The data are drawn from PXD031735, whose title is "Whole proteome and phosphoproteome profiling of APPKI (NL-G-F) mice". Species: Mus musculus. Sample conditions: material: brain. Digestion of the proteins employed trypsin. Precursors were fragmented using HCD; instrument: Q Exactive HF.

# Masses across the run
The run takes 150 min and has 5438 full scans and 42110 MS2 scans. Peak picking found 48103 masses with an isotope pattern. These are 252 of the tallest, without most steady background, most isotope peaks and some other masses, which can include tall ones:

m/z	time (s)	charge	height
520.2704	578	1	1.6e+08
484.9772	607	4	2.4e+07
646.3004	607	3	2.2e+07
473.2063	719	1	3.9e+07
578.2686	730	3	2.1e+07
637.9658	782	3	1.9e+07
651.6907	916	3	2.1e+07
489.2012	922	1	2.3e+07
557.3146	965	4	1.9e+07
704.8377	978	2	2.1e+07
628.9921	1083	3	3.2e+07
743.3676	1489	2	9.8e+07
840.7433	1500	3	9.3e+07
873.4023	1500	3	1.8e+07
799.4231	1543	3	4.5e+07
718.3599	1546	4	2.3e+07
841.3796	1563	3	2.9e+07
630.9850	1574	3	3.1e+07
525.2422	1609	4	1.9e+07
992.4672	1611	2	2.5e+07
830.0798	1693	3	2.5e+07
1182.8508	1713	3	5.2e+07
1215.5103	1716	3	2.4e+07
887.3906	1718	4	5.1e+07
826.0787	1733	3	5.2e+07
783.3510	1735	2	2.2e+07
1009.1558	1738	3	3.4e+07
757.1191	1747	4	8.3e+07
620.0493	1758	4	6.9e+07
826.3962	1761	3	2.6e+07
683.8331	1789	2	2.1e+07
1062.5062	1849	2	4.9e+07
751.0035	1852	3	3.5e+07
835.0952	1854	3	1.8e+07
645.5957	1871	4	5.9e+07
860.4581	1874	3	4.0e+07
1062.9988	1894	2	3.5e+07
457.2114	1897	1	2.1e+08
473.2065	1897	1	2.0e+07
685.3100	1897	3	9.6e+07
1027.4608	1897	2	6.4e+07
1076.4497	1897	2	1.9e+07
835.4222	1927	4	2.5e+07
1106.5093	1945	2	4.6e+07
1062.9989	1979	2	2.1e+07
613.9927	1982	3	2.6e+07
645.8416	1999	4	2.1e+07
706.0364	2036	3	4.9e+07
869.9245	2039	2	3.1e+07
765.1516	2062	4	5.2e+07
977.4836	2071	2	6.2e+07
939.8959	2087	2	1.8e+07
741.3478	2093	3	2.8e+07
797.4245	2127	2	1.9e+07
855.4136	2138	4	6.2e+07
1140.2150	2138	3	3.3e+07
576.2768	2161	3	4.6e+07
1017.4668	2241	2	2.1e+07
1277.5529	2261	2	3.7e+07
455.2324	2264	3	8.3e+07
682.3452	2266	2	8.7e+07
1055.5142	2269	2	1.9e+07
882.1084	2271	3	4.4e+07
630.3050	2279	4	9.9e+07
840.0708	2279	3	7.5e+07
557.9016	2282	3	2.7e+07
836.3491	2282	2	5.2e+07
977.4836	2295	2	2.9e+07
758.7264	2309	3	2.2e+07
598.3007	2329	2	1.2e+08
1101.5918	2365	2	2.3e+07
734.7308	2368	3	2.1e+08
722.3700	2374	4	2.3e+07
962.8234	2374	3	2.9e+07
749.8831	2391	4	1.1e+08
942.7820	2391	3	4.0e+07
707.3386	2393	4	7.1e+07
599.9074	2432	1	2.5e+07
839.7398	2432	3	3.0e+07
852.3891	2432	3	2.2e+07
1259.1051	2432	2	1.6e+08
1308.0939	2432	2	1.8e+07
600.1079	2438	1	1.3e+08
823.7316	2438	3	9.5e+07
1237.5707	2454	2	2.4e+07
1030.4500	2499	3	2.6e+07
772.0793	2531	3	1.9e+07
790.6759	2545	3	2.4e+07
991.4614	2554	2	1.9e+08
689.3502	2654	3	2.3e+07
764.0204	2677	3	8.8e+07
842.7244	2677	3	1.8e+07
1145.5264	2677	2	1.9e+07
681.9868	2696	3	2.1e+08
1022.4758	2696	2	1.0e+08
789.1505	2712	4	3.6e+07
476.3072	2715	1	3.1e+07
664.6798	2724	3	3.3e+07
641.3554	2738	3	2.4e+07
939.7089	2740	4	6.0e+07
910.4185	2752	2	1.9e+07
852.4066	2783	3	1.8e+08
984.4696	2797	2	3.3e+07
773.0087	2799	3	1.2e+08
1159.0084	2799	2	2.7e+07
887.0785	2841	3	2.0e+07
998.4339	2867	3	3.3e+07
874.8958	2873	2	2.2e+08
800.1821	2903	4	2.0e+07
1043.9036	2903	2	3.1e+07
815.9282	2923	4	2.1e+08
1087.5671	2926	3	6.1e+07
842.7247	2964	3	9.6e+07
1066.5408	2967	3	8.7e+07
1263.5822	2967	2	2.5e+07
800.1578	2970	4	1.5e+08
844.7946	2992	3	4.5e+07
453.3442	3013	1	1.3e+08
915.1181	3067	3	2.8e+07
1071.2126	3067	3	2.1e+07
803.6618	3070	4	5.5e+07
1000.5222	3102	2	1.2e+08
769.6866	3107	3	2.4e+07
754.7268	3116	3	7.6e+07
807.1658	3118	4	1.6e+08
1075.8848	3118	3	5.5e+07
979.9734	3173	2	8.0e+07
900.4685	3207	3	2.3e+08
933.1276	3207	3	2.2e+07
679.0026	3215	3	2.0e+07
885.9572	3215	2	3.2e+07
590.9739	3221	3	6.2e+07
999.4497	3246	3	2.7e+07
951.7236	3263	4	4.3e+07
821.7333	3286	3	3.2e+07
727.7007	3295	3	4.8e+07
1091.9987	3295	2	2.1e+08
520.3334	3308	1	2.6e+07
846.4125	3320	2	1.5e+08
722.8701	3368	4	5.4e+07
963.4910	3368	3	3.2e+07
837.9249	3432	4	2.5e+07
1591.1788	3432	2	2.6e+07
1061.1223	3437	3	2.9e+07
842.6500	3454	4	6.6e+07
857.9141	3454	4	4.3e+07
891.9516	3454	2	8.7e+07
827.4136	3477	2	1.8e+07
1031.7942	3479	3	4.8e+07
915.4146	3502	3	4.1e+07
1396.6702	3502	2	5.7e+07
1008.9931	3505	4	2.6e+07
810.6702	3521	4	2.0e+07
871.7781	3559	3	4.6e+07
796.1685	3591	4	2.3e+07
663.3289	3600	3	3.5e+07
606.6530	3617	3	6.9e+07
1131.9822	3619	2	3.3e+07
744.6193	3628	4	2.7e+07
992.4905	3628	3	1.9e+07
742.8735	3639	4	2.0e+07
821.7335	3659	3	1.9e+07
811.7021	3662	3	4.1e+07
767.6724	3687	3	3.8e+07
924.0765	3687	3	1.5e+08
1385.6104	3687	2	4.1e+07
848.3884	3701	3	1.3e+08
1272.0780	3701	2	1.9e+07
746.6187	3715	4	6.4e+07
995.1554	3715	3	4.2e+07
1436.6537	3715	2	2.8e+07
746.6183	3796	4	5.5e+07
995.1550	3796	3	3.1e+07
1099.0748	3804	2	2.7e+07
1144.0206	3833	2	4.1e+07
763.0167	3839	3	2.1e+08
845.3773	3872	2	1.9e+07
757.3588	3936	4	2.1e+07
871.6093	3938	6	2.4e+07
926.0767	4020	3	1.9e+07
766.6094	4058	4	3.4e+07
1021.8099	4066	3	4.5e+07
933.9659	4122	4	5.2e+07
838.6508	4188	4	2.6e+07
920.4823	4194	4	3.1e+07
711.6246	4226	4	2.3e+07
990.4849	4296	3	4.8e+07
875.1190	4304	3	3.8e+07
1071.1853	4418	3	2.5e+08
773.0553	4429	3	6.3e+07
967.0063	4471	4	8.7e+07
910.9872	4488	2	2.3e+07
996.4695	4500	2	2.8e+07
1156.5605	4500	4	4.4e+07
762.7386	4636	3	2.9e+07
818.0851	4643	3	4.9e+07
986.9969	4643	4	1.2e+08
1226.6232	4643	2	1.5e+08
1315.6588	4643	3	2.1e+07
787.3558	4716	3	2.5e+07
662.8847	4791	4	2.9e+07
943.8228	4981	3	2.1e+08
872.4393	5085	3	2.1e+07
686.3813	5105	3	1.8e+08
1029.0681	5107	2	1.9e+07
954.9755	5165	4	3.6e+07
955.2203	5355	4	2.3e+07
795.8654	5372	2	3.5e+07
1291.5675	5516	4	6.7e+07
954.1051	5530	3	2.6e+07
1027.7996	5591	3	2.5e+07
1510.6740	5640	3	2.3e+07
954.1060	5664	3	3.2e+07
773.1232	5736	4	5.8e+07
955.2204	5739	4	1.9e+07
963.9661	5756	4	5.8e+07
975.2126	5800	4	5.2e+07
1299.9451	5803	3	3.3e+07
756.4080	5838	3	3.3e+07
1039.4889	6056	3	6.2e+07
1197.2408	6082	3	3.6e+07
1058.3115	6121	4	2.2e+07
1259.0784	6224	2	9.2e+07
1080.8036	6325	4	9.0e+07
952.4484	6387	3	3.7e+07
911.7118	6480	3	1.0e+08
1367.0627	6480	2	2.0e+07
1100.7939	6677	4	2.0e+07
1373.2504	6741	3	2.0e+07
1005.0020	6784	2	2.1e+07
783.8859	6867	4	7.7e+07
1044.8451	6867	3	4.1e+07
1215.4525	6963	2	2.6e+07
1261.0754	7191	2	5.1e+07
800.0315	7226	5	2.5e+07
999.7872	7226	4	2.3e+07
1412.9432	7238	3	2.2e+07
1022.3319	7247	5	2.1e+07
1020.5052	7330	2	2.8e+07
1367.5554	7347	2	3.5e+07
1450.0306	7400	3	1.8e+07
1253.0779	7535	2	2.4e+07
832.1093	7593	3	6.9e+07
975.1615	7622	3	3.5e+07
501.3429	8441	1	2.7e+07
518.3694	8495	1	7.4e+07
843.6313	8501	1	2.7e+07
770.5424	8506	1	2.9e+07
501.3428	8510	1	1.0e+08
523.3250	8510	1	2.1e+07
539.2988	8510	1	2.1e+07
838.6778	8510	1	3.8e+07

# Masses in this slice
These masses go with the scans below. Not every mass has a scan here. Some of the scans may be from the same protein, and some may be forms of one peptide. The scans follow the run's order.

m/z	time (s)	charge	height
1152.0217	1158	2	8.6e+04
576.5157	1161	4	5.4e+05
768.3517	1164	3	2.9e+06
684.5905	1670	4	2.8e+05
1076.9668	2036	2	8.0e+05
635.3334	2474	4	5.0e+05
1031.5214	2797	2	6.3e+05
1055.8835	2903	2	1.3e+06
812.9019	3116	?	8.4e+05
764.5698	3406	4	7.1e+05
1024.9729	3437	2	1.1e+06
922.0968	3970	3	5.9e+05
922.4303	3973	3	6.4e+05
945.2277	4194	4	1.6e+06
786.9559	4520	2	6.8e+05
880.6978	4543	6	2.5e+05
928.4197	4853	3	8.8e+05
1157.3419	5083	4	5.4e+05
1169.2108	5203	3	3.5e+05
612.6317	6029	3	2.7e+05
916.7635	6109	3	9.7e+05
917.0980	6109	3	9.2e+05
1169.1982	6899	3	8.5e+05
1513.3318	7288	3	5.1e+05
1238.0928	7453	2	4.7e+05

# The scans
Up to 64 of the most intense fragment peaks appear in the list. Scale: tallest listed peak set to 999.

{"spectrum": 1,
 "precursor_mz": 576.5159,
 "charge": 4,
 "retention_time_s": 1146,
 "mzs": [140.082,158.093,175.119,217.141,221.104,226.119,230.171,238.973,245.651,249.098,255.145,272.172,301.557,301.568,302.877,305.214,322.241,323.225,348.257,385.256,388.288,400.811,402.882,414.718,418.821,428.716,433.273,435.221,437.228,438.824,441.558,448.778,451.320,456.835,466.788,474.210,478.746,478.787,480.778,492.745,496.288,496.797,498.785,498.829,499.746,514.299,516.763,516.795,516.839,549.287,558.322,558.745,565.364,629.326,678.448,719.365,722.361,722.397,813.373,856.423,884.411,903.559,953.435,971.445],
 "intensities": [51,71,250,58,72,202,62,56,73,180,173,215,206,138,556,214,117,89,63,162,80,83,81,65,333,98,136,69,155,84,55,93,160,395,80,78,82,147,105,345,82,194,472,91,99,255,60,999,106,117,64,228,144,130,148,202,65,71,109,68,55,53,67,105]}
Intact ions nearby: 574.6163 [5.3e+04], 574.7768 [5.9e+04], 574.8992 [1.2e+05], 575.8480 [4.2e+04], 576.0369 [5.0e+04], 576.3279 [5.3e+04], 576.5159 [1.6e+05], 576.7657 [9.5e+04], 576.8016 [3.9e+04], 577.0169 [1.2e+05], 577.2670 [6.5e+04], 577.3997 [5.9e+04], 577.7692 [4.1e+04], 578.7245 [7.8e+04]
Leading candidate: [TMTpro]-QGGGDHQIHSAS[Phospho]DDEIPR
Assignment confidence: 0.95
Close rivals: [TMTpro]-QGGGDHQIHS[Phospho]ASDDEIPR [0.05]
Source protein: BTB/POZ domain-containing protein 8 (Btbd8, D3YUB6)
Peak assignments for the first candidate: 175.119 is y1+ +R, 272.172 is y2+ +P, 385.256 is y3+ +I, 514.299 is y4+ +E, 629.326 is y5+ +D, 433.273 is b1+ +[TMTpro]-Q, 719.365 is b5+, 856.423 is b6+ +H, 428.716 is b6++, 492.745 is b7++ +Q, 549.287 is b8++ +I, 158.093 is y1-NH3+, 255.145 is y2-NH3+, 496.288 is y4-H2O+, 813.373 is y7-H3PO4+, 884.411 is y8-H3PO4+, 971.445 is y9-H3PO4+, 305.214 is cleaved tag

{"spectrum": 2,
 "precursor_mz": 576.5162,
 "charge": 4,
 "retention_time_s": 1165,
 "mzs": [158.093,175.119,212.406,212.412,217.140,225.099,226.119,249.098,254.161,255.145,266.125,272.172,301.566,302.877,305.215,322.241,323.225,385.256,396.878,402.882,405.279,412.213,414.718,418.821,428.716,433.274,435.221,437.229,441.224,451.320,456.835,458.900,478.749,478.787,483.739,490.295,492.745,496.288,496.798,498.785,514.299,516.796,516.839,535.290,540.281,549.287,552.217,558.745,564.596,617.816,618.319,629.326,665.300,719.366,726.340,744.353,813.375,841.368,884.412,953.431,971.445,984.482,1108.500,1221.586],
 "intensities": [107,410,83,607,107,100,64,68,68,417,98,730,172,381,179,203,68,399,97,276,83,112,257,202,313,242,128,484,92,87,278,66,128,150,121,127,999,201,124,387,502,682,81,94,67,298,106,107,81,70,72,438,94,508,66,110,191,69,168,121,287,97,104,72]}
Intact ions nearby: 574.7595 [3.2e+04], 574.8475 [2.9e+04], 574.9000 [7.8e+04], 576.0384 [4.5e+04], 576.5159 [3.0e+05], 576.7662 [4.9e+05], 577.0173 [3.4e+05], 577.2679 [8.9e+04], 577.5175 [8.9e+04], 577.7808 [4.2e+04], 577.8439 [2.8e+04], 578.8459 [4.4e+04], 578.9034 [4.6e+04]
Same precursor as scan 1 and at about the same time. The peaks in common include that scan's b6++, b7++, b8++, y1+, y2+, y3+, y4+ and y5+.
Leading candidate: [TMTpro]-QGGGDHQIHSAS[Phospho]DDEIPR
Assignment confidence: 0.98
Source protein: BTB/POZ domain-containing protein 8 (Btbd8, D3YUB6)
Peak assignments: 175.119 is y1+ +R, 272.172 is y2+ +P, 385.256 is y3+ +I, 514.299 is y4+ +E, 629.326 is y5+ +D, 744.353 is y6+ +D, 433.274 is b1+ +[TMTpro]-Q, 490.295 is b2+ +G, 719.366 is b5+ +GGD, 428.716 is b6++ +H, 984.482 is b7+ +Q, 492.745 is b7++, 549.287 is b8++ +I, 617.816 is b9++ +H, 412.213 is b9+++, 441.224 is b10+++ +S, 158.093 is y1-NH3+, 254.161 is y2-H2O+, 255.145 is y2-NH3+, 496.288 is y4-H2O+, 726.340 is y6-H2O+, 813.375 is y7-H3PO4+, 884.412 is y8-H3PO4+, 971.445 is y9-H3PO4+, 1108.500 is y10-H3PO4+, 1221.586 is y11-H3PO4+, 483.739 is b7-H2O++, 540.281 is b8-H2O++, 405.279 is a1+, 225.099 is internal HS, 266.125 is internal HQ, 305.215 is cleaved tag, 618.319 is b9++ iso1

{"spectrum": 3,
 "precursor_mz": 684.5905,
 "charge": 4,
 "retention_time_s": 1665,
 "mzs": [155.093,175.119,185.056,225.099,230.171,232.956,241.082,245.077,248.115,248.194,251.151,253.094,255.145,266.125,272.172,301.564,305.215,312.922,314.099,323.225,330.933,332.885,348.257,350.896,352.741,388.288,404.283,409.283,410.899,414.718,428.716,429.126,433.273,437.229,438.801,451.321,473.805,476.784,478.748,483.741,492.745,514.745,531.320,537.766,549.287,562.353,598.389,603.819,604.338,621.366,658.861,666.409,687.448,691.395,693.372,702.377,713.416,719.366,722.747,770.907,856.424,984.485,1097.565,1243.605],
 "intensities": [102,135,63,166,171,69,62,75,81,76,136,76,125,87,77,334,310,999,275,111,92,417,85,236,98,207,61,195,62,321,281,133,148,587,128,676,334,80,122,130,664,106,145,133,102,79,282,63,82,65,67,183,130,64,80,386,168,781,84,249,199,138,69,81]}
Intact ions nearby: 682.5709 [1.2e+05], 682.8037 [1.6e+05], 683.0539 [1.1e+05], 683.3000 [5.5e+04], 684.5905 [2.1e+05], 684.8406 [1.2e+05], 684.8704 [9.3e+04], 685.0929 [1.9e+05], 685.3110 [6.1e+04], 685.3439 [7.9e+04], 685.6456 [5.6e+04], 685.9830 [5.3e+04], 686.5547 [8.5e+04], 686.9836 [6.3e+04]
Compared with scan 2, the neutral mass is about 432.30 Da heavier. The peaks in common include that scan's b1+, b5+, b6++, b7+, b7++ and b8++.
Leading candidate: [TMTpro]-QGGGDHQIHSAS[Phospho]DDEIPRK[TMTpro]
Assignment confidence: 0.85
Close rivals: [TMTpro]-QGGGDHQIHS[Phospho]ASDDEIPRK[TMTpro] [0.10]
Source protein: BTB/POZ domain-containing protein 8 (Btbd8, D3YUB6)
Peak assignments for the first candidate: 451.321 is y1+ +K[TMTpro], 352.741 is y3++ +PR, 409.283 is y4++ +I, 473.805 is y5++ +E, 531.320 is y6++ +D, 433.273 is b1+ +[TMTpro]-Q, 604.338 is b4+ +GGG, 719.366 is b5+ +D, 856.424 is b6+ +H, 428.716 is b6++, 984.485 is b7+ +Q, 492.745 is b7++, 1097.565 is b8+ +I, 549.287 is b8++, 687.448 is y3-NH3+, 658.861 is y9-H3PO4++, 702.377 is y10-H3PO4++, 770.907 is y11-H3PO4++, 483.741 is b7-H2O++, 305.215 is cleaved tag

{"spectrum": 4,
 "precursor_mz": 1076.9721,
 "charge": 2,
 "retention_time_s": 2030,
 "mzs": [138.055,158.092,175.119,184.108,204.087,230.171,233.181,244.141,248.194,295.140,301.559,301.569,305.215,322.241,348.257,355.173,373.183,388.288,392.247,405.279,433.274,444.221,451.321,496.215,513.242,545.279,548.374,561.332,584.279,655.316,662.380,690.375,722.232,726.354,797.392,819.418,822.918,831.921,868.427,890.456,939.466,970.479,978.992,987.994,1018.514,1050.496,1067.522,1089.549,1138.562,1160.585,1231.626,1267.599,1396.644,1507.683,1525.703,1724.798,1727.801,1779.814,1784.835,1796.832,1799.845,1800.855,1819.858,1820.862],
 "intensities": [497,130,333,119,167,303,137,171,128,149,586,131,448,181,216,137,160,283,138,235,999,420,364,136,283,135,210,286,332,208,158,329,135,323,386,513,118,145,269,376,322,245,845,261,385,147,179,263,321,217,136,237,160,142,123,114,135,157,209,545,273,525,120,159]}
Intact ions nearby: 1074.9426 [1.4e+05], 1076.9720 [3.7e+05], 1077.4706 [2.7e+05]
Leading candidate: [TMTpro]-QQEEAQAAAAAAS[Phospho]AES[Phospho]R
Assignment confidence: 0.99
Source protein: Sodium channel protein type 2 subunit alpha (Scn2a, B1AWN6)
Peak assignments: 175.119 is y1+ +R, 433.274 is b1+ +[TMTpro]-Q, 561.332 is b2+ +Q, 690.375 is b3+ +E, 819.418 is b4+ +E, 890.456 is b5+ +A, 1018.514 is b6+ +Q, 1089.549 is b7+ +A, 1160.585 is b8+ +A, 1231.626 is b9+ +A, 158.092 is y1-NH3+, 244.141 is y2-H3PO4+, 373.183 is y3-H3PO4+, 444.221 is y4-H3PO4+, 405.279 is a1+, 662.380 is a3+, 305.215 is cleaved tag

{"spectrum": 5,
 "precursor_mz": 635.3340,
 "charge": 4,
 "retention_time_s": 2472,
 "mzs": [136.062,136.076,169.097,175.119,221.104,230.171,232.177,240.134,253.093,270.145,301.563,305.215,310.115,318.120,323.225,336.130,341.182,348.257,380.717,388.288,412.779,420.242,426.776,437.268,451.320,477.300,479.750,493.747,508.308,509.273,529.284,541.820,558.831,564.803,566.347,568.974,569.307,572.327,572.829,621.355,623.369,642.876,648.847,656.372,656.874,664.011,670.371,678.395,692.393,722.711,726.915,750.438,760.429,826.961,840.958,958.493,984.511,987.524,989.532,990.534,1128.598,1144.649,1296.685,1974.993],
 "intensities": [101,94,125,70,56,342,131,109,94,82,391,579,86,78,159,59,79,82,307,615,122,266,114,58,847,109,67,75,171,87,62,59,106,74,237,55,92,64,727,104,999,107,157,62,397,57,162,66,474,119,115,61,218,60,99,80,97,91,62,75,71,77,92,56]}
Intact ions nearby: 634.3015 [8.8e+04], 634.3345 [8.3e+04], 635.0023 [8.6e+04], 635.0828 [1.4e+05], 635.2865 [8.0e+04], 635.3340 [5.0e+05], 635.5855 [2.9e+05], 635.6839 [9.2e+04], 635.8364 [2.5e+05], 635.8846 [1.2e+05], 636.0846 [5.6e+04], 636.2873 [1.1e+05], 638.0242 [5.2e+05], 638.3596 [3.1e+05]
Leading candidate: [TMTpro]-DK[TMTpro]YEPAAVS[Phospho]EHGDK[TMTpro]
Assignment confidence: 0.99
Source protein: Sodium/potassium-transporting ATPase subunit alpha-1 (Atp1a1, Q8VDN2)
Peak assignments: 451.320 is y1+ +K[TMTpro], 566.347 is y2+ +D, 623.369 is y3+ +G, 760.429 is y4+ +H, 380.717 is y4++, 420.242 is b1+ +[TMTpro]-D, 426.776 is b2++ +K[TMTpro], 508.308 is b3++ +Y, 1144.649 is b4+ +E, 572.829 is b4++, 621.355 is b5++ +P, 656.874 is b6++ +A, 692.393 is b7++ +A, 479.750 is y6-H3PO4++, 529.284 is y7-H3PO4++, 1128.598 is y8-H3PO4+, 564.803 is y8-H3PO4++, 1296.685 is y10-H3PO4+, 648.847 is y10-H3PO4++, 840.958 is b10-H3PO4++, 169.097 is internal PA, 240.134 is internal PAA, 310.115 is internal HGD, 136.076 is imm(Y), 305.215 is cleaved tag

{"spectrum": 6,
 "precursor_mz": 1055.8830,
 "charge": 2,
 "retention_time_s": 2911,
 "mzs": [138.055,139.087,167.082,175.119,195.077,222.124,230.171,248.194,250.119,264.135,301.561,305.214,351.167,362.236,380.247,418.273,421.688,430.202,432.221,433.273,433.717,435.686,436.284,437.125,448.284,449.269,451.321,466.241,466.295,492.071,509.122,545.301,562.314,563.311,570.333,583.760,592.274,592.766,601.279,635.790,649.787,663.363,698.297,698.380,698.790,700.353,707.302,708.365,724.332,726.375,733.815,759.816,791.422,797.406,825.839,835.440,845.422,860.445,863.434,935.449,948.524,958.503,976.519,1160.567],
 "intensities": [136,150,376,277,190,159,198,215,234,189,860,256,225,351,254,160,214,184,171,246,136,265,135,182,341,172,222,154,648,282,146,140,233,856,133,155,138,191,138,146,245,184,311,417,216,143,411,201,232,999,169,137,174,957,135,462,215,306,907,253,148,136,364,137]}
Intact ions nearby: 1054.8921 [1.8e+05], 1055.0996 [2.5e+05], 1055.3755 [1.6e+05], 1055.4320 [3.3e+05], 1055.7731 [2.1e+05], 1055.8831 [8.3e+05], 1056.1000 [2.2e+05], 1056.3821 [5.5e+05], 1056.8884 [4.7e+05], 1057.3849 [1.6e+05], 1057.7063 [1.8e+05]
Leading candidate: no peptide assigned

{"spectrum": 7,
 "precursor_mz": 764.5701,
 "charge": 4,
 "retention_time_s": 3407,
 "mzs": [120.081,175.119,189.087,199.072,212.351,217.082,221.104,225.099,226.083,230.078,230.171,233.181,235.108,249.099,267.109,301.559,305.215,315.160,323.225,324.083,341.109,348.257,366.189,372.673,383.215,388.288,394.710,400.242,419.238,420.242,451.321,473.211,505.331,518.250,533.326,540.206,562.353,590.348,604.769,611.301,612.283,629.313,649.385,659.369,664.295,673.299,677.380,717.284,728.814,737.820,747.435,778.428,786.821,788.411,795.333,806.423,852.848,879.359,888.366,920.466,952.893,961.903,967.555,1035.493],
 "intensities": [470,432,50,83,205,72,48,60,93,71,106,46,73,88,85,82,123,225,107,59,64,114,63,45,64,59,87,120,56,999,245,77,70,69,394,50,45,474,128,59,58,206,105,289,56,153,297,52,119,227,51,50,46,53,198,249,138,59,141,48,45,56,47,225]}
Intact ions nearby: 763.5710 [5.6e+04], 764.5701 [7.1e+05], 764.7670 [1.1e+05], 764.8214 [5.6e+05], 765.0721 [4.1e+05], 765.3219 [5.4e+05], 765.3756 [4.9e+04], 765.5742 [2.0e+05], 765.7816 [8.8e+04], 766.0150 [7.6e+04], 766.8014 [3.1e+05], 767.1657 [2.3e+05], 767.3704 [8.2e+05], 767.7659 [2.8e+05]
Leading candidate: [TMTpro]-DIGSENDFADDEHSTFEDNDS[Phospho]RR
Assignment confidence: 0.99
Source protein: Sodium channel protein type 2 subunit alpha (Scn2a, B1AWN6)
Peak assignments: 175.119 is y1+ +R, 420.242 is b1+ +[TMTpro]-D, 533.326 is b2+ +I, 590.348 is b3+ +G, 677.380 is b4+ +S, 806.423 is b5+ +E, 920.466 is b6+ +N, 1035.493 is b7+ +D, 400.242 is y3-H3PO4+, 629.313 is y5-H3PO4+, 315.160 is y5-H3PO4++, 372.673 is y6-H3PO4++, 604.769 is y10-H3PO4++, 673.299 is y11-H3PO4++, 737.820 is y12-H3PO4++, 795.333 is y13-H3PO4++, 852.848 is y14-H3PO4++, 888.366 is y15-H3PO4++, 961.903 is y16-H3PO4++, 659.369 is b4-H2O+, 788.411 is b5-H2O+, 505.331 is a2+, 562.353 is a3+, 649.385 is a4+, 778.428 is a5+, 189.087 is internal ST, 199.072 is internal SE-H2O, 217.082 is internal SE, 225.099 is internal HS, 230.078 is internal ND, 249.099 is internal EH-H2O, 267.109 is internal EH, 120.081 is imm(F), 305.215 is cleaved tag

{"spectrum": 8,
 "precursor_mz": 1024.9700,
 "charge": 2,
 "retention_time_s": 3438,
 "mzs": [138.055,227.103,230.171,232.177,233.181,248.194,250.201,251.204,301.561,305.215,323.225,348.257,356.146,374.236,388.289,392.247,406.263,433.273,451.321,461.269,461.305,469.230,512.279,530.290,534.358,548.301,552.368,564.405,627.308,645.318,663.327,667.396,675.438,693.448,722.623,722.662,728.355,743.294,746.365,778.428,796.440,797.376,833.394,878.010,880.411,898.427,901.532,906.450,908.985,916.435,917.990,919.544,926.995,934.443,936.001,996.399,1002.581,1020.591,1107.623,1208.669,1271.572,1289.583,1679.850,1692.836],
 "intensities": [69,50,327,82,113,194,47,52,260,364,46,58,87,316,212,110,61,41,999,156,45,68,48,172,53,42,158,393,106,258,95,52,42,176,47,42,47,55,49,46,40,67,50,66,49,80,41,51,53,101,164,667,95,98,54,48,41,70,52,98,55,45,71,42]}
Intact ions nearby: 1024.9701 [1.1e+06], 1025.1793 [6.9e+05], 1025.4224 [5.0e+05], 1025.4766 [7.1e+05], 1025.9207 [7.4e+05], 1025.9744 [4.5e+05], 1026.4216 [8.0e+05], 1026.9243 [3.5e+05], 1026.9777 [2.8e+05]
Leading candidate: [TMTpro]-SS[Phospho]SDT[Phospho]STPEELK[TMTpro]
Assignment confidence: 0.60
Close rivals: [TMTpro]-SS[Phospho]S[Phospho]DTSTPEELK[TMTpro] [0.10]; [TMTpro]-SSS[Phospho]DT[Phospho]STPEELK[TMTpro] [0.10]; [TMTpro]-S[Phospho]SSDT[Phospho]STPEELK[TMTpro] [0.05]
Source protein: BTB/POZ domain-containing protein 8 (Btbd8, D3YUB6)
Peak assignments for the first candidate: 451.321 is y1+ +K[TMTpro], 564.405 is y2+ +L, 693.448 is y3+ +E, 919.544 is y5+ +PE, 1020.591 is y6+ +T, 1107.623 is y7+ +S, 392.247 is b1+ +[TMTpro]-S, 675.438 is y3-H2O+, 901.532 is y5-H2O+, 1002.581 is y6-H2O+, 461.269 is b2-H3PO4+, 548.301 is b3-H3PO4+, 663.327 is b4-H3PO4+, 743.294 is b4-H2O+, 356.146 is internal PEE, 469.230 is internal PEEL, 305.215 is cleaved tag

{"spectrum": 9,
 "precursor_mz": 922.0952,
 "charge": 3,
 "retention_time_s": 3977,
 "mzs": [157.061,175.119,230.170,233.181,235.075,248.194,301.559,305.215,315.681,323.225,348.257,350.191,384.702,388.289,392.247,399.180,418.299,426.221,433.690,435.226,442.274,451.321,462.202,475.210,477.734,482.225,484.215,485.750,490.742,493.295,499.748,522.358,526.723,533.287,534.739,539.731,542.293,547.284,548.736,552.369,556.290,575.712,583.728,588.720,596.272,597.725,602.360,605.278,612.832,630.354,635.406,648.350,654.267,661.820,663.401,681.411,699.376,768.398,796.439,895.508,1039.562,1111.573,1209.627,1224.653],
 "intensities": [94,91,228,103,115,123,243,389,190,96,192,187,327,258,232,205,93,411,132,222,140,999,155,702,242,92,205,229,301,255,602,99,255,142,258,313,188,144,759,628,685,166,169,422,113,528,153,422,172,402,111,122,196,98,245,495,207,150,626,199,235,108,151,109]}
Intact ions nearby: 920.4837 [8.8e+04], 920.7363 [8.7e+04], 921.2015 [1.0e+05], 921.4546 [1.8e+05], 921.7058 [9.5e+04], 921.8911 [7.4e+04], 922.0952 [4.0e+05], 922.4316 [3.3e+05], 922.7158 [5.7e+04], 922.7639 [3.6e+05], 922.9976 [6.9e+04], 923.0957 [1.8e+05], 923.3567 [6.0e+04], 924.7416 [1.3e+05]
Leading candidate: [TMTpro]-STHS[Phospho]S[Phospho]TELLASM[Oxidation]GSVDETK[TMTpro]
Assignment confidence: 0.90
Close rivals: [TMTpro]-STHS[Phospho]ST[Phospho]ELLASM[Oxidation]GSVDETK[TMTpro] [0.10]
Source protein: BTB/POZ domain-containing protein 8 (Btbd8, D3YUB6)
Peak assignments for the first candidate: 451.321 is y1+ +K[TMTpro], 552.369 is y2+ +T, 681.411 is y3+ +E, 796.439 is y4+ +D, 895.508 is y5+ +V, 1039.562 is y7+ +GS, 392.247 is b1+ +[TMTpro]-S, 493.295 is b2+ +T, 630.354 is b3+ +H, 315.681 is b3++, 399.180 is b4++ +S[Phospho], 597.725 is b7++ +S[Phospho]TE, 654.267 is b8++ +L, 663.401 is y3-H2O+, 1209.627 is y9-CH4SO+, 699.376 is b4-H3PO4+, 350.191 is b4-H3PO4++, 433.690 is b5-H3PO4++, 484.215 is b6-H3PO4++, 548.736 is b7-H3PO4++, 588.720 is b7-H2O++, 605.278 is b8-H3PO4++, 661.820 is b9-H3PO4++, 602.360 is a3+, 235.075 is internal SM[Oxidation], 305.215 is cleaved tag

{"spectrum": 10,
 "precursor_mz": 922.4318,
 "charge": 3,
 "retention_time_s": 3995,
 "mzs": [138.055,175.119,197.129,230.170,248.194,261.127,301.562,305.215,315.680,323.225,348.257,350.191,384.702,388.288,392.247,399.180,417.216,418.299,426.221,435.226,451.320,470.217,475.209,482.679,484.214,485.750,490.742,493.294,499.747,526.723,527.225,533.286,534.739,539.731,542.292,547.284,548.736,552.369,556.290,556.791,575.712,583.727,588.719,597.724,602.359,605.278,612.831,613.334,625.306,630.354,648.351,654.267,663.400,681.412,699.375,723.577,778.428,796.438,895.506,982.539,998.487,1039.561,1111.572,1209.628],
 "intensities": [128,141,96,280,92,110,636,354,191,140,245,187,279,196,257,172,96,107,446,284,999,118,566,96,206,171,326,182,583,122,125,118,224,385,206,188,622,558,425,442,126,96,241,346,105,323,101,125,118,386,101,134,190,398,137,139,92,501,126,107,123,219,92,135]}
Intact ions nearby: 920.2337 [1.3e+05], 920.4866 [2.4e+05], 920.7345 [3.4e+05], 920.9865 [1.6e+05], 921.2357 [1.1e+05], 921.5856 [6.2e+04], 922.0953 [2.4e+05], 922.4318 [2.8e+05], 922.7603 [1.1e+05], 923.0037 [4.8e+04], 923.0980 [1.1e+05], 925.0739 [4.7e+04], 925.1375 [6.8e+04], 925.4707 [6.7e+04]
Leading candidate: [TMTpro]-STHS[Phospho]S[Phospho]TELLASM[Oxidation]GSVDETK[TMTpro] with an M+1 precursor
Assignment confidence: 0.65
Close rivals: [TMTpro]-STHS[Phospho]ST[Phospho]ELLASM[Oxidation]GSVDETK[TMTpro] with an M+1 precursor [0.30]
Source protein: BTB/POZ domain-containing protein 8 (Btbd8, D3YUB6)
Peak assignments for the first candidate: 451.320 is y1+ +K[TMTpro], 552.369 is y2+ +T, 681.412 is y3+ +E, 796.438 is y4+ +D, 895.506 is y5+ +V, 982.539 is y6+ +S, 1039.561 is y7+ +G, 392.247 is b1+ +[TMTpro]-S, 493.294 is b2+ +T, 630.354 is b3+ +H, 315.680 is b3++, 399.180 is b4++ +S[Phospho], 482.679 is b5++ +S[Phospho], 597.724 is b7++ +TE, 654.267 is b8++ +L, 663.400 is y3-H2O+, 778.428 is y4-H2O+, 1209.628 is y9-CH4SO+, 699.375 is b4-H3PO4+, 350.191 is b4-H3PO4++, 484.214 is b6-H3PO4++, 548.736 is b7-H3PO4++, 588.719 is b7-H2O++, 605.278 is b8-H3PO4++, 602.359 is a3+, 305.215 is cleaved tag

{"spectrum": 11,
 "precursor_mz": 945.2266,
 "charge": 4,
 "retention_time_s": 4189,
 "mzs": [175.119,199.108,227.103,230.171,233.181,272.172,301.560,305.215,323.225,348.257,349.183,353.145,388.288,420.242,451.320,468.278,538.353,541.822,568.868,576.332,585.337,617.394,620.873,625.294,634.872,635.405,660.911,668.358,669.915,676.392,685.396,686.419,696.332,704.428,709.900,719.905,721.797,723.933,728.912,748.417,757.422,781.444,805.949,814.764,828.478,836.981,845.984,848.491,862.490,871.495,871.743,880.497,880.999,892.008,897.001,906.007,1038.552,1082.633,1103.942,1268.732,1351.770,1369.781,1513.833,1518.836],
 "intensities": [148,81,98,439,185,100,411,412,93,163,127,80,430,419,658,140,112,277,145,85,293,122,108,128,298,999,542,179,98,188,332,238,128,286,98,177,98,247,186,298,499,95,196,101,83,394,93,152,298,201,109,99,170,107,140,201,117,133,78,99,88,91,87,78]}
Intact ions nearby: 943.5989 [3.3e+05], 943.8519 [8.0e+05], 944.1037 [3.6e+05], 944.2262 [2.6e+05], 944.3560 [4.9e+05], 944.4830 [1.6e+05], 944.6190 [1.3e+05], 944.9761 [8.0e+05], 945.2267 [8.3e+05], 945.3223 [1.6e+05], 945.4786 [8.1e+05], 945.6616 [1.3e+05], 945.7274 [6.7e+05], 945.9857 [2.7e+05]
Leading candidate: unassigned

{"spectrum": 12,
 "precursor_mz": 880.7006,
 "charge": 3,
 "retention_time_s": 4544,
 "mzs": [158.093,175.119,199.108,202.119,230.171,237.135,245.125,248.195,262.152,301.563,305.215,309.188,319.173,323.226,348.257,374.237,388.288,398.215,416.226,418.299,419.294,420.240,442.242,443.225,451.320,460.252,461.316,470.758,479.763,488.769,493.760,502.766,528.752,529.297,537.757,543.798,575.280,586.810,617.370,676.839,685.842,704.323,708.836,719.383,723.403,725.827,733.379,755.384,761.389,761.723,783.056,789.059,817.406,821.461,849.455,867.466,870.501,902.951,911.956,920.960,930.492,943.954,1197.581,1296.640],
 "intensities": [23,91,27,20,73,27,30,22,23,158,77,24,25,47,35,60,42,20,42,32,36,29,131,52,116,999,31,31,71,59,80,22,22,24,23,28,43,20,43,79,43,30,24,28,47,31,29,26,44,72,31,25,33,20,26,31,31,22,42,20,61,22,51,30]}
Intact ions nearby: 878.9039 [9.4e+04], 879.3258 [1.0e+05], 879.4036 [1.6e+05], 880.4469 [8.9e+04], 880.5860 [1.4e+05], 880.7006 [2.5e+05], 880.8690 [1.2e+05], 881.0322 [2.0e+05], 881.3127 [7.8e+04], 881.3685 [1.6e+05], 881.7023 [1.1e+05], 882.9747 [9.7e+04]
Leading candidate: [TMTpro]-RSS[Phospho]SY[Phospho]HVS[Phospho]M[Oxidation]DLLEDPTSR
Assignment confidence: 0.25
Close rivals: [TMTpro]-RS[Phospho]SSY[Phospho]HVS[Phospho]M[Oxidation]DLLEDPTSR [0.20]; [TMTpro]-RSS[Phospho]S[Phospho]Y[Phospho]HVSM[Oxidation]DLLEDPTSR [0.15]; [TMTpro]-RS[Phospho]SS[Phospho]Y[Phospho]HVSM[Oxidation]DLLEDPTSR [0.10]
Source protein: Sodium channel protein type 2 subunit alpha (Scn2a, B1AWN6), if the peptide is right
Peak assignments for the first candidate: 175.119 is y1+ +R, 262.152 is y2+ +S, 460.252 is y4+ +PT, 575.280 is y5+ +D, 704.323 is y6+ +E, 817.406 is y7+ +L, 930.492 is y8+ +L, 461.316 is b1+ +[TMTpro]-R, 158.093 is y1-NH3+, 245.125 is y2-NH3+, 442.242 is y4-H2O+, 443.225 is y4-NH3+, 617.370 is b3-H3PO4+, 309.188 is b3-H3PO4++, 199.108 is internal PT, 237.135 is internal HV, 305.215 is cleaved tag

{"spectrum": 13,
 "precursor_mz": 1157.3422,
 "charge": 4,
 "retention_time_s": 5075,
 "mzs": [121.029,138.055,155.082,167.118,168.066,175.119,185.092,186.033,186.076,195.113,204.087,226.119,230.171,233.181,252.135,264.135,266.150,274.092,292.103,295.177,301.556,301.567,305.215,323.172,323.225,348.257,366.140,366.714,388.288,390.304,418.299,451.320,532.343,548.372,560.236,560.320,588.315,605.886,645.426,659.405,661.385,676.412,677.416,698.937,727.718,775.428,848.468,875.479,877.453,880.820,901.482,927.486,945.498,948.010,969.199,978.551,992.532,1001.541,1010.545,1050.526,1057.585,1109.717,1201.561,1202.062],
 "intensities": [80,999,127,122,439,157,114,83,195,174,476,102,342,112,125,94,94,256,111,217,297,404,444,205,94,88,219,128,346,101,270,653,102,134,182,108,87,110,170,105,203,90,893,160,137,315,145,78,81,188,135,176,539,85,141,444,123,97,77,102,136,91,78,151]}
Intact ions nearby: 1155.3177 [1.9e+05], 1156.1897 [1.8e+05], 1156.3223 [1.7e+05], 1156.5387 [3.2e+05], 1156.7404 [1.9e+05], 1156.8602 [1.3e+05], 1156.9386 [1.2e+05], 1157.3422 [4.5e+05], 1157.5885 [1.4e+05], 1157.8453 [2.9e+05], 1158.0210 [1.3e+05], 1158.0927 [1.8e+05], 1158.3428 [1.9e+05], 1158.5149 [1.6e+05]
Leading candidate: [TMTpro]-LNENST[Phospho]PEK[TMTpro]TDVTPSTTS[Phospho]PPSYDSVTK[TMTpro]PEK[TMTpro]
Assignment confidence: 0.25
Close rivals: [TMTpro]-LNENS[Phospho]TPEK[TMTpro]TDVTPSTTS[Phospho]PPSYDSVTK[TMTpro]PEK[TMTpro] [0.15]; [TMTpro]-LNENST[Phospho]PEK[TMTpro]TDVT[Phospho]PSTTSPPSYDSVTK[TMTpro]PEK[TMTpro] [0.10]; [TMTpro]-LNENS[Phospho]TPEK[TMTpro]TDVT[Phospho]PSTTSPPSYDSVTK[TMTpro]PEK[TMTpro] [0.05]
Source protein: Sodium channel protein type 2 subunit alpha (Scn2a, B1AWN6), if the peptide is right
Peak assignments for the first candidate: 451.320 is y1+ +K[TMTpro], 677.416 is y3+ +PE, 1109.717 is y4+ +K[TMTpro], 605.886 is y5++ +T, 698.937 is y7++ +SV, 978.551 is y12++, 418.299 is b1+ +[TMTpro]-L, 532.343 is b2+ +N, 661.385 is b3+ +E, 775.428 is b4+ +N, 659.405 is y3-H2O+, 945.498 is b6-H3PO4+, 1010.545 is b13-H3PO4++, 1050.526 is b13-H2O++, 390.304 is a1+, 560.236 is internal PPSYD, 875.479 is internal PEK[TMTpro]TD, 305.215 is cleaved tag

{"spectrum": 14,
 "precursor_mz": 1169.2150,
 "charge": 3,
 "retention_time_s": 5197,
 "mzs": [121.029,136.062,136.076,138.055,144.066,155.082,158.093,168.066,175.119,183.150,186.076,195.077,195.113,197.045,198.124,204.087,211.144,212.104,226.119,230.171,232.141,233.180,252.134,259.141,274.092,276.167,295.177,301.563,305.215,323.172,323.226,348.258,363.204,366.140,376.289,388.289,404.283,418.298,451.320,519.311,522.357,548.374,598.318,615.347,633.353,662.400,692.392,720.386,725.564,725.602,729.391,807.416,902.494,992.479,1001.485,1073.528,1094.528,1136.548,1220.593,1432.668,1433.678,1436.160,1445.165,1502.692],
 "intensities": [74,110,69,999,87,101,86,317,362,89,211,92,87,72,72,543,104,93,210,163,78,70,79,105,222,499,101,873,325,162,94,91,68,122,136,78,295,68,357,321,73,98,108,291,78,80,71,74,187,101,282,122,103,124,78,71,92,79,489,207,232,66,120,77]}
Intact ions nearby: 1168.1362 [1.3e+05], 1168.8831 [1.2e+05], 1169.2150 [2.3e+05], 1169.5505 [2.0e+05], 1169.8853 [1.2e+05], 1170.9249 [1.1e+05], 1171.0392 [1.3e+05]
Leading candidate: [TMTpro]-VDNSSLTGESEPQTRS[Phospho]PDFTNENPLETR with an M+1 precursor
Assignment confidence: 0.40
Close rivals: [TMTpro]-VDNSSLT[Phospho]GESEPQTRSPDFTNENPLETR with an M+1 precursor [0.35]; [TMTpro]-VDNSSLTGES[Phospho]EPQTRSPDFTNENPLETR with an M+1 precursor [0.10]; [TMTpro]-VDNSSLTGESEPQT[Phospho]RSPDFTNENPLETR with an M+1 precursor [0.05]
Source protein: Sodium/potassium-transporting ATPase subunit alpha-1 (Atp1a1, Q8VDN2)
Peak assignments for the first candidate: 175.119 is y1+ +R, 276.167 is y2+ +T, 615.347 is y5+ +PLE, 729.391 is y6+ +N, 1073.528 is y9+ +TNE, 1220.593 is y10+ +F, 1432.668 is y12+ +PD, 404.283 is b1+ +[TMTpro]-V, 519.311 is b2+ +D, 633.353 is b3+ +N, 720.386 is b4+ +S, 807.416 is b5+ +S, 158.093 is y1-NH3+, 259.141 is y2-NH3+, 598.318 is y5-NH3+, 992.479 is y17-H3PO4++, 902.494 is b6-H2O+, 376.289 is a1+, 692.392 is a4+, 305.215 is cleaved tag, 1433.678 is y12+ iso1

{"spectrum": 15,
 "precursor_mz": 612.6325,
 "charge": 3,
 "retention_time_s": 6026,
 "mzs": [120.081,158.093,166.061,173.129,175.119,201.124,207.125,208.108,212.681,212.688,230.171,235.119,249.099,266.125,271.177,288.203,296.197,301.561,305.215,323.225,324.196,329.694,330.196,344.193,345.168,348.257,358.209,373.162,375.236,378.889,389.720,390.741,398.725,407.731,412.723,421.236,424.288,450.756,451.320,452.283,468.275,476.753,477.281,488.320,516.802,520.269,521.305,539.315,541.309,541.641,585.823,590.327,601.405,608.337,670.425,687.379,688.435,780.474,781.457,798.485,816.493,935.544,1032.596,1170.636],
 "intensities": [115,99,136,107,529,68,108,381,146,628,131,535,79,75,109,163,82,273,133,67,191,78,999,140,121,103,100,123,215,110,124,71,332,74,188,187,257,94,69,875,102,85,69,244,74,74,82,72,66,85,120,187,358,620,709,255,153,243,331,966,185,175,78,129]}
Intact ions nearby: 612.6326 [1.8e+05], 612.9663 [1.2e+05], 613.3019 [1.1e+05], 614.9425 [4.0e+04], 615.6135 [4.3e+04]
Leading candidate: [TMTpro]-FSS[Phospho]PHQS[Phospho]LLSIR
Assignment confidence: 0.99
Source protein: Sodium channel protein type 2 subunit alpha (Scn2a, B1AWN6)
Peak assignments: 175.119 is y1+ +R, 288.203 is y2+ +I, 375.236 is y3+ +S, 488.320 is y4+ +L, 601.405 is y5+ +L, 452.283 is b1+ +[TMTpro]-F, 539.315 is b2+ +S, 158.093 is y1-NH3+, 271.177 is y2-NH3+, 358.209 is y3-NH3+, 670.425 is y6-H3PO4+, 798.485 is y7-H3PO4+, 935.544 is y8-H3PO4+, 468.275 is y8-H3PO4++, 1032.596 is y9-H3PO4+, 516.802 is y9-H3PO4++, 521.305 is b2-H2O+, 608.337 is b3-H3PO4+, 424.288 is a1+, 173.129 is internal LS-CO, 201.124 is internal LS, 207.125 is internal PH-CO, 235.119 is internal PH, 266.125 is internal HQ, 120.081 is imm(F), 305.215 is cleaved tag

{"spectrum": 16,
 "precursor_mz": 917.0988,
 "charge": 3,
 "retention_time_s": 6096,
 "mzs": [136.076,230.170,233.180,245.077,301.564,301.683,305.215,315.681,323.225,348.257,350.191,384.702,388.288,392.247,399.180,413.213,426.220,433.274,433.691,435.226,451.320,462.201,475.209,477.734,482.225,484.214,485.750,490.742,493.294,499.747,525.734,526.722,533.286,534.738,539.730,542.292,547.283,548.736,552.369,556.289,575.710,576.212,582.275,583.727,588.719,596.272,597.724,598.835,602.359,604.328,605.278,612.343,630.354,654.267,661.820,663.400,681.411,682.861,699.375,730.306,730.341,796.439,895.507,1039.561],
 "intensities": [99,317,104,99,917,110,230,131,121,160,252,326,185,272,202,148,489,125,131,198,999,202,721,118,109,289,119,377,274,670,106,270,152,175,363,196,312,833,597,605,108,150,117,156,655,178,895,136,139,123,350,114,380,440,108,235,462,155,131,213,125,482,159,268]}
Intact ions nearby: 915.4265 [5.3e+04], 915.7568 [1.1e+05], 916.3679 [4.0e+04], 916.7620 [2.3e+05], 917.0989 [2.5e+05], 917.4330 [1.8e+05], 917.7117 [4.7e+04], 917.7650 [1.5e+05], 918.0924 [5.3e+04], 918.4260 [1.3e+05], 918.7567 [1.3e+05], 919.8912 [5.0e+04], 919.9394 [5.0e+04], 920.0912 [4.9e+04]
Leading candidate: [TMTpro]-STHS[Phospho]S[Phospho]TELLASMGSVDETK[TMTpro] with an M+1 precursor
Assignment confidence: 0.90
Close rivals: [TMTpro]-STHS[Phospho]ST[Phospho]ELLASMGSVDETK[TMTpro] with an M+1 precursor [0.05]
Source protein: BTB/POZ domain-containing protein 8 (Btbd8, D3YUB6)
Peak assignments for the first candidate: 451.320 is y1+ +K[TMTpro], 552.369 is y2+ +T, 681.411 is y3+ +E, 796.439 is y4+ +D, 895.507 is y5+ +V, 1039.561 is y7+ +GS, 392.247 is b1+ +[TMTpro]-S, 493.294 is b2+ +T, 630.354 is b3+ +H, 315.681 is b3++, 399.180 is b4++ +S[Phospho], 597.724 is b7++ +S[Phospho]TE, 654.267 is b8++ +L, 663.400 is y3-H2O+, 612.343 is b3-H2O+, 699.375 is b4-H3PO4+, 350.191 is b4-H3PO4++, 433.691 is b5-H3PO4++, 484.214 is b6-H3PO4++, 548.736 is b7-H3PO4++, 588.719 is b7-H2O++, 605.278 is b8-H3PO4++, 661.820 is b9-H3PO4++, 602.359 is a3+, 245.077 is internal DE, 305.215 is cleaved tag

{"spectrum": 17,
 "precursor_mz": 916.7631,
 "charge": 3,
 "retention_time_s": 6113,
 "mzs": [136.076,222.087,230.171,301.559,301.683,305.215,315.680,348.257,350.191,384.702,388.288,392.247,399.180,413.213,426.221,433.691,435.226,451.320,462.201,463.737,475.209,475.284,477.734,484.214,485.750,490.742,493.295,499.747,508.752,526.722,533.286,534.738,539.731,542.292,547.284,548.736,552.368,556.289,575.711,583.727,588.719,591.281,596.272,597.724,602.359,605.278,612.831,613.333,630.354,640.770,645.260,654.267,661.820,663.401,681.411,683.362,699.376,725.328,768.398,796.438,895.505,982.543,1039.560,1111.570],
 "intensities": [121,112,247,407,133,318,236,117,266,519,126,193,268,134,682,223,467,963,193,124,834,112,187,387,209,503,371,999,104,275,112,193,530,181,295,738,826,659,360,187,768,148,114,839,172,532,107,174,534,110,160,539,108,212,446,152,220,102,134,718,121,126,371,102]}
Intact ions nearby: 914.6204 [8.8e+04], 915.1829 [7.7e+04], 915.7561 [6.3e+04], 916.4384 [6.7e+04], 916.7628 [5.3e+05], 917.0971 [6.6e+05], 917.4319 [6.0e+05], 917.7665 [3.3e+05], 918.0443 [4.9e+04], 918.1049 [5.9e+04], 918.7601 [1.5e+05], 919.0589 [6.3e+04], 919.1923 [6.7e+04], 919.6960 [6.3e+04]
Against scan 9, this peptide measures about 16.00 Da lighter. The peaks in common include scan 9's b7++, b8++, y1+, y2+, y3+, y4+, y5+ and y7+.
Leading candidate: [TMTpro]-STHS[Phospho]S[Phospho]TELLASMGSVDETK[TMTpro]
Assignment confidence: 0.90
Close rivals: [TMTpro]-STHS[Phospho]ST[Phospho]ELLASMGSVDETK[TMTpro] [0.05]
Source protein: BTB/POZ domain-containing protein 8 (Btbd8, D3YUB6)
Peak assignments for the first candidate: 451.320 is y1+ +K[TMTpro], 552.368 is y2+ +T, 681.411 is y3+ +E, 796.438 is y4+ +D, 895.505 is y5+ +V, 982.543 is y6+ +S, 1039.560 is y7+ +G, 392.247 is b1+ +[TMTpro]-S, 493.295 is b2+ +T, 630.354 is b3+ +H, 315.680 is b3++, 399.180 is b4++ +S[Phospho], 597.724 is b7++ +S[Phospho]TE, 654.267 is b8++ +L, 663.401 is y3-H2O+, 475.284 is b2-H2O+, 699.376 is b4-H3PO4+, 350.191 is b4-H3PO4++, 433.691 is b5-H3PO4++, 484.214 is b6-H3PO4++, 548.736 is b7-H3PO4++, 588.719 is b7-H2O++, 605.278 is b8-H3PO4++, 645.260 is b8-H2O++, 661.820 is b9-H3PO4++, 602.359 is a3+, 305.215 is cleaved tag

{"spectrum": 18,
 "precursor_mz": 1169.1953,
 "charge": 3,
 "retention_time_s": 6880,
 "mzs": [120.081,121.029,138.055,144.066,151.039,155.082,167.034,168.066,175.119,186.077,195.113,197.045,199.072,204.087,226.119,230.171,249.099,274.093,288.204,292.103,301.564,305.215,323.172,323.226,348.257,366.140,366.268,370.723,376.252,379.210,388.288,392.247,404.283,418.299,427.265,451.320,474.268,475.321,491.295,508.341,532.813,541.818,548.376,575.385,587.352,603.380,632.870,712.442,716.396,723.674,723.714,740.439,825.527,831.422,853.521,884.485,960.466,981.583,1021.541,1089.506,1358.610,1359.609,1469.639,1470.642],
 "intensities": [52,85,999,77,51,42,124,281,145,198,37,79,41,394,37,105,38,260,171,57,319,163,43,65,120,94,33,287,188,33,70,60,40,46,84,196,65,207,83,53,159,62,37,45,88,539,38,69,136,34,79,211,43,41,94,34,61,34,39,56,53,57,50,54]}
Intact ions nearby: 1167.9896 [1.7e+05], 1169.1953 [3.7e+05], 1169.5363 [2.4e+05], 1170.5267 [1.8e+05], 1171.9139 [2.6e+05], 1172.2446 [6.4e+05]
Leading candidate: [TMTpro]-AVQHLQTIS[Phospho]NLSEN[Deamidated]QAS[Phospho]EEEDELGELR with an M+1 precursor
Assignment confidence: 0.30
Close rivals: [TMTpro]-AVQHLQTIS[Phospho]N[Deamidated]LSENQAS[Phospho]EEEDELGELR with an M+1 precursor [0.30]; [TMTpro]-AVQHLQTIS[Phospho]NLSENQ[Deamidated]AS[Phospho]EEEDELGELR with an M+1 precursor [0.10]; [TMTpro]-AVQHLQT[Phospho]ISNLSENQAS[Phospho]EEEDELGELR with an M+2 precursor [0.10]
Source protein: Protein phosphatase 1 regulatory subunit 1B (Ppp1r1b, Q60829), if the peptide is right
Peak assignments for the first candidate: 175.119 is y1+ +R, 288.204 is y2+ +L, 474.268 is y4+ +GE, 587.352 is y5+ +L, 716.396 is y6+ +E, 831.422 is y7+ +D, 960.466 is y8+ +E, 1089.506 is y9+ +E, 376.252 is b1+ +[TMTpro]-A, 475.321 is b2+ +V, 603.380 is b3+ +Q, 740.439 is b4+ +H, 370.723 is b4++, 853.521 is b5+ +L, 427.265 is b5++, 981.583 is b6+ +Q, 491.295 is b6++, 541.818 is b7++ +T, 1358.610 is y12-H3PO4+, 532.813 is b7-H2O++, 632.870 is b9-H3PO4++, 348.257 is a1+, 575.385 is a3+, 712.442 is a4+, 825.527 is a5+, 379.210 is internal QHL, 305.215 is cleaved tag, 1359.609 is y12-H3PO4+ iso1

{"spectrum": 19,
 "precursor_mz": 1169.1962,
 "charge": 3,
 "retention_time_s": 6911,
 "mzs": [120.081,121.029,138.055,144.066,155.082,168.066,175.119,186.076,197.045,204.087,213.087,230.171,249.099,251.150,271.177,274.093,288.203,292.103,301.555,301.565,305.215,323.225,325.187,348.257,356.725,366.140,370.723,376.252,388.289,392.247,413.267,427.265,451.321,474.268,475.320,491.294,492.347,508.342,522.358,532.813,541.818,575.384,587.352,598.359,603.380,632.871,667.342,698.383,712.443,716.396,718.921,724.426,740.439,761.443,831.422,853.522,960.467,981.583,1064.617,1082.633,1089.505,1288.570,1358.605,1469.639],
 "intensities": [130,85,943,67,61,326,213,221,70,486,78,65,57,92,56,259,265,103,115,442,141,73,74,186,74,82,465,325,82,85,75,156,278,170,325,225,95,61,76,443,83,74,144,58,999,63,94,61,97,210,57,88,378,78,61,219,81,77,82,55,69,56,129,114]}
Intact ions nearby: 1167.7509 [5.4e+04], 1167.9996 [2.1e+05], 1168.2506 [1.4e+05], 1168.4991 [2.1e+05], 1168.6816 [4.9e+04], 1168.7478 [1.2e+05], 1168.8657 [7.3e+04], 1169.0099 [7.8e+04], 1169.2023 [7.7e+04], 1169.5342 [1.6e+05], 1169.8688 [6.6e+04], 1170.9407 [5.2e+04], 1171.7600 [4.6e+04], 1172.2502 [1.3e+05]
Leading candidate: [TMTpro]-AVQHLQTIS[Phospho]NLSEN[Deamidated]QAS[Phospho]EEEDELGELR with an M+1 precursor
Assignment confidence: 0.35
Close rivals: [TMTpro]-AVQHLQTIS[Phospho]N[Deamidated]LSENQAS[Phospho]EEEDELGELR with an M+1 precursor [0.35]; [TMTpro]-AVQHLQTIS[Phospho]NLSENQ[Deamidated]AS[Phospho]EEEDELGELR with an M+1 precursor [0.15]; [TMTpro]-AVQHLQTIS[Phospho]NLSENQAS[Phospho]EEEDELGELR with an M+2 precursor [0.05]
Source protein: Protein phosphatase 1 regulatory subunit 1B (Ppp1r1b, Q60829)
Peak assignments for the first candidate: 175.119 is y1+ +R, 288.203 is y2+ +L, 474.268 is y4+ +GE, 587.352 is y5+ +L, 716.396 is y6+ +E, 831.422 is y7+ +D, 960.467 is y8+ +E, 1089.505 is y9+ +E, 376.252 is b1+ +[TMTpro]-A, 475.320 is b2+ +V, 603.380 is b3+ +Q, 740.439 is b4+ +H, 370.723 is b4++, 853.522 is b5+ +L, 427.265 is b5++, 981.583 is b6+ +Q, 491.294 is b6++, 1082.633 is b7+ +T, 541.818 is b7++, 598.359 is b8++ +I, 271.177 is y2-NH3+, 698.383 is y6-H2O+, 1358.605 is y12-H3PO4+, 1064.617 is b7-H2O+, 532.813 is b7-H2O++, 632.871 is b9-H3PO4++, 348.257 is a1+, 575.384 is a3+, 712.443 is a4+, 251.150 is internal HL, 305.215 is cleaved tag

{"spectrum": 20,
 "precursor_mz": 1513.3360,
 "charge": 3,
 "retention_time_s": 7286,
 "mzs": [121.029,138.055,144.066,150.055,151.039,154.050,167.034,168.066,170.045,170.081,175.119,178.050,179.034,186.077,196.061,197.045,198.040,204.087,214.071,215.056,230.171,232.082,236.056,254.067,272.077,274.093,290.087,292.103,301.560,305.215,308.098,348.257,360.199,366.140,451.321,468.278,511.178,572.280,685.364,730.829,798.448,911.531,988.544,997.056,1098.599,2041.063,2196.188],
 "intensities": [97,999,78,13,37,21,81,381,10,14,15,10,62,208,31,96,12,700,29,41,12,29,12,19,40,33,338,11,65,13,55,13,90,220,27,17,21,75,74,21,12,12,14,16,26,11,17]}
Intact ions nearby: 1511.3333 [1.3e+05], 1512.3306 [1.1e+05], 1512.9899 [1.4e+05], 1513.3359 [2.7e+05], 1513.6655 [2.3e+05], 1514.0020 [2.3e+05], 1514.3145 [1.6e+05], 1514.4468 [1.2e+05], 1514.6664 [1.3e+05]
Leading candidate: [TMTpro]-YTGN[Glycan:HexNAc4Hex7NeuAc1NeuGc1]ASALLILPDQGR
Assignment confidence: 0.90
Source protein: Serine protease inhibitor A3K (Serpina3k, P07759)
Peak assignments: 175.119 is y1+ +R, 360.199 is y3+ +QG, 572.280 is y5+ +PD, 685.364 is y6+ +L, 798.448 is y7+ +I, 911.531 is y8+ +L, 468.278 is b1+ +[TMTpro]-Y, 138.055 is HexNAc fragment, 144.066 is HexNAc fragment, 168.066 is HexNAc-2H2O, 186.077 is HexNAc-H2O, 204.087 is HexNAc, 274.093 is NeuAc-H2O, 290.087 is NeuGc-H2O, 292.103 is NeuAc, 308.098 is NeuGc, 366.140 is HexHexNAc, 997.056 is Y0++, 1098.599 is Y1++, 2196.188 is Y1+, 305.215 is cleaved tag

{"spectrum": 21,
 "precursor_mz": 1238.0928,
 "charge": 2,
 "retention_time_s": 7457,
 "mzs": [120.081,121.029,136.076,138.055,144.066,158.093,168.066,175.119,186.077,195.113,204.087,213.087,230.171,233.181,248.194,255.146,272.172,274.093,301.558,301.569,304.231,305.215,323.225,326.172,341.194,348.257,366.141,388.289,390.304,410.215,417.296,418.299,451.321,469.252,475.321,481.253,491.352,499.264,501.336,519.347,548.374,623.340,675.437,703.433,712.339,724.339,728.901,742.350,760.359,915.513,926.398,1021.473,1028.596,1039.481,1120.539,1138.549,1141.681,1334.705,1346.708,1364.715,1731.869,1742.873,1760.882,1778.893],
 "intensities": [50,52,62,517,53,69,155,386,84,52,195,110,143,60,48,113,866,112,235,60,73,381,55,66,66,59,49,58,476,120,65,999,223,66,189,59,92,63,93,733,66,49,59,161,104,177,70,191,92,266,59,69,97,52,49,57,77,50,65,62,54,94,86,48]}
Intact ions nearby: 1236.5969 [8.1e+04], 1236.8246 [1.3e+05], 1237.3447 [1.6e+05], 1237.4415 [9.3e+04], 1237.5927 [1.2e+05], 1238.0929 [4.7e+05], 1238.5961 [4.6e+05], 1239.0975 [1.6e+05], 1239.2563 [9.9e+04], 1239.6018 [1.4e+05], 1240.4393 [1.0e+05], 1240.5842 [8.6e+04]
Leading candidate: [TMTpro]-LTPSPDIIVLS[Phospho]DNEASS[Phospho]PR
Assignment confidence: 0.98
Source protein: Transcriptional repressor p66-beta (Gatad2b, Q8VHR5)
Peak assignments: 175.119 is y1+ +R, 272.172 is y2+ +P, 418.299 is b1+ +[TMTpro]-L, 519.347 is b2+ +T, 703.433 is b4+ +PS, 915.513 is b6+ +PD, 1028.596 is b7+ +I, 1141.681 is b8+ +I, 158.093 is y1-NH3+, 255.146 is y2-NH3+, 341.194 is y3-H3PO4+, 499.264 is y5-H3PO4+, 742.350 is y7-H3PO4+, 501.336 is b2-H2O+, 390.304 is a1+, 491.352 is a2+, 675.437 is a4+, 213.087 is internal PD, 326.172 is internal PDI, 623.340 is internal PSPDII, 305.215 is cleaved tag

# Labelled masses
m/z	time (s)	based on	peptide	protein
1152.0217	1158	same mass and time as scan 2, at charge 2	[TMTpro]-QGGGDHQIHSAS[Phospho]DDEIPR	Btbd8
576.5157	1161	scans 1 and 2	[TMTpro]-QGGGDHQIHSAS[Phospho]DDEIPR	Btbd8
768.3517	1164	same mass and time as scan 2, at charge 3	[TMTpro]-QGGGDHQIHSAS[Phospho]DDEIPR	Btbd8
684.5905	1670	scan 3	[TMTpro]-QGGGDHQIHSAS[Phospho]DDEIPRK[TMTpro] (site uncertain)	Btbd8
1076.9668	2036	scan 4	[TMTpro]-QQEEAQAAAAAAS[Phospho]AES[Phospho]R	Scn2a
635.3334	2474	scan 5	[TMTpro]-DK[TMTpro]YEPAAVS[Phospho]EHGDK[TMTpro]	Atp1a1
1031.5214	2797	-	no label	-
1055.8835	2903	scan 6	no label	-
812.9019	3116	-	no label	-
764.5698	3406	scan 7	[TMTpro]-DIGSENDFADDEHSTFEDNDS[Phospho]RR	Scn2a
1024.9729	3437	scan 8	[TMTpro]-SS[Phospho]SDT[Phospho]STPEELK[TMTpro] (site uncertain)	Btbd8
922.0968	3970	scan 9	[TMTpro]-STHS[Phospho]S[Phospho]TELLASM[Oxidation]GSVDETK[TMTpro] (site uncertain)	Btbd8
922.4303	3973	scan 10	[TMTpro]-STHS[Phospho]S[Phospho]TELLASM[Oxidation]GSVDETK[TMTpro] with an M+1 precursor (site uncertain)	Btbd8
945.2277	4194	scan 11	no label	-
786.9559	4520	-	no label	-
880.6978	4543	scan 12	[TMTpro]-RSS[Phospho]SY[Phospho]HVS[Phospho]M[Oxidation]DLLEDPTSR (only a guess)	Scn2a, if the peptide is right
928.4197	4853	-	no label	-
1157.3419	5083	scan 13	[TMTpro]-LNENST[Phospho]PEK[TMTpro]TDVTPSTTS[Phospho]PPSYDSVTK[TMTpro]PEK[TMTpro] (only a guess)	Scn2a, if the peptide is right
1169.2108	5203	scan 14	[TMTpro]-VDNSSLTGESEPQTRS[Phospho]PDFTNENPLETR with an M+1 precursor (site uncertain)	Atp1a1
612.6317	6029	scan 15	[TMTpro]-FSS[Phospho]PHQS[Phospho]LLSIR	Scn2a
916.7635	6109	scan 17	[TMTpro]-STHS[Phospho]S[Phospho]TELLASMGSVDETK[TMTpro] (site uncertain)	Btbd8
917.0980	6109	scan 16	[TMTpro]-STHS[Phospho]S[Phospho]TELLASMGSVDETK[TMTpro] with an M+1 precursor (site uncertain)	Btbd8
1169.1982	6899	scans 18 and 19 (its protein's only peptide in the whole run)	[TMTpro]-AVQHLQTIS[Phospho]NLSEN[Deamidated]QAS[Phospho]EEEDELGELR with an M+1 precursor (uncertain)	Ppp1r1b (rests on one peptide)
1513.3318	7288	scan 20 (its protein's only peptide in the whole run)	[TMTpro]-YTGN[Glycan:HexNAc4Hex7NeuAc1NeuGc1]ASALLILPDQGR	Serpina3k (rests on one peptide)
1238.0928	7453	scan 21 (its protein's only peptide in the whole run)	[TMTpro]-LTPSPDIIVLS[Phospho]DNEASS[Phospho]PR	Gatad2b (rests on one peptide)

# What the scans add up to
- Scans 1, 2, 3, 8, 9, 10, 16 and 17: 4 peptides of BTB/POZ domain-containing protein 8 (Btbd8, D3YUB6). These scans cover residues 719-737, 1260-1271 and 1286-1304 of its 1751 residues.
- Scans 4, 7 and 15: 3 peptides of Sodium channel protein type 2 subunit alpha (Scn2a, B1AWN6). These scans cover residues 456-472, 552-563 and 586-608 of its 2006 residues. Scans 12 and 13 may belong here too.
- Scans 5 and 14: 2 peptides of Sodium/potassium-transporting ATPase subunit alpha-1 (Atp1a1, Q8VDN2). These scans cover residues 8-21 and 213-240 of its 1023 residues.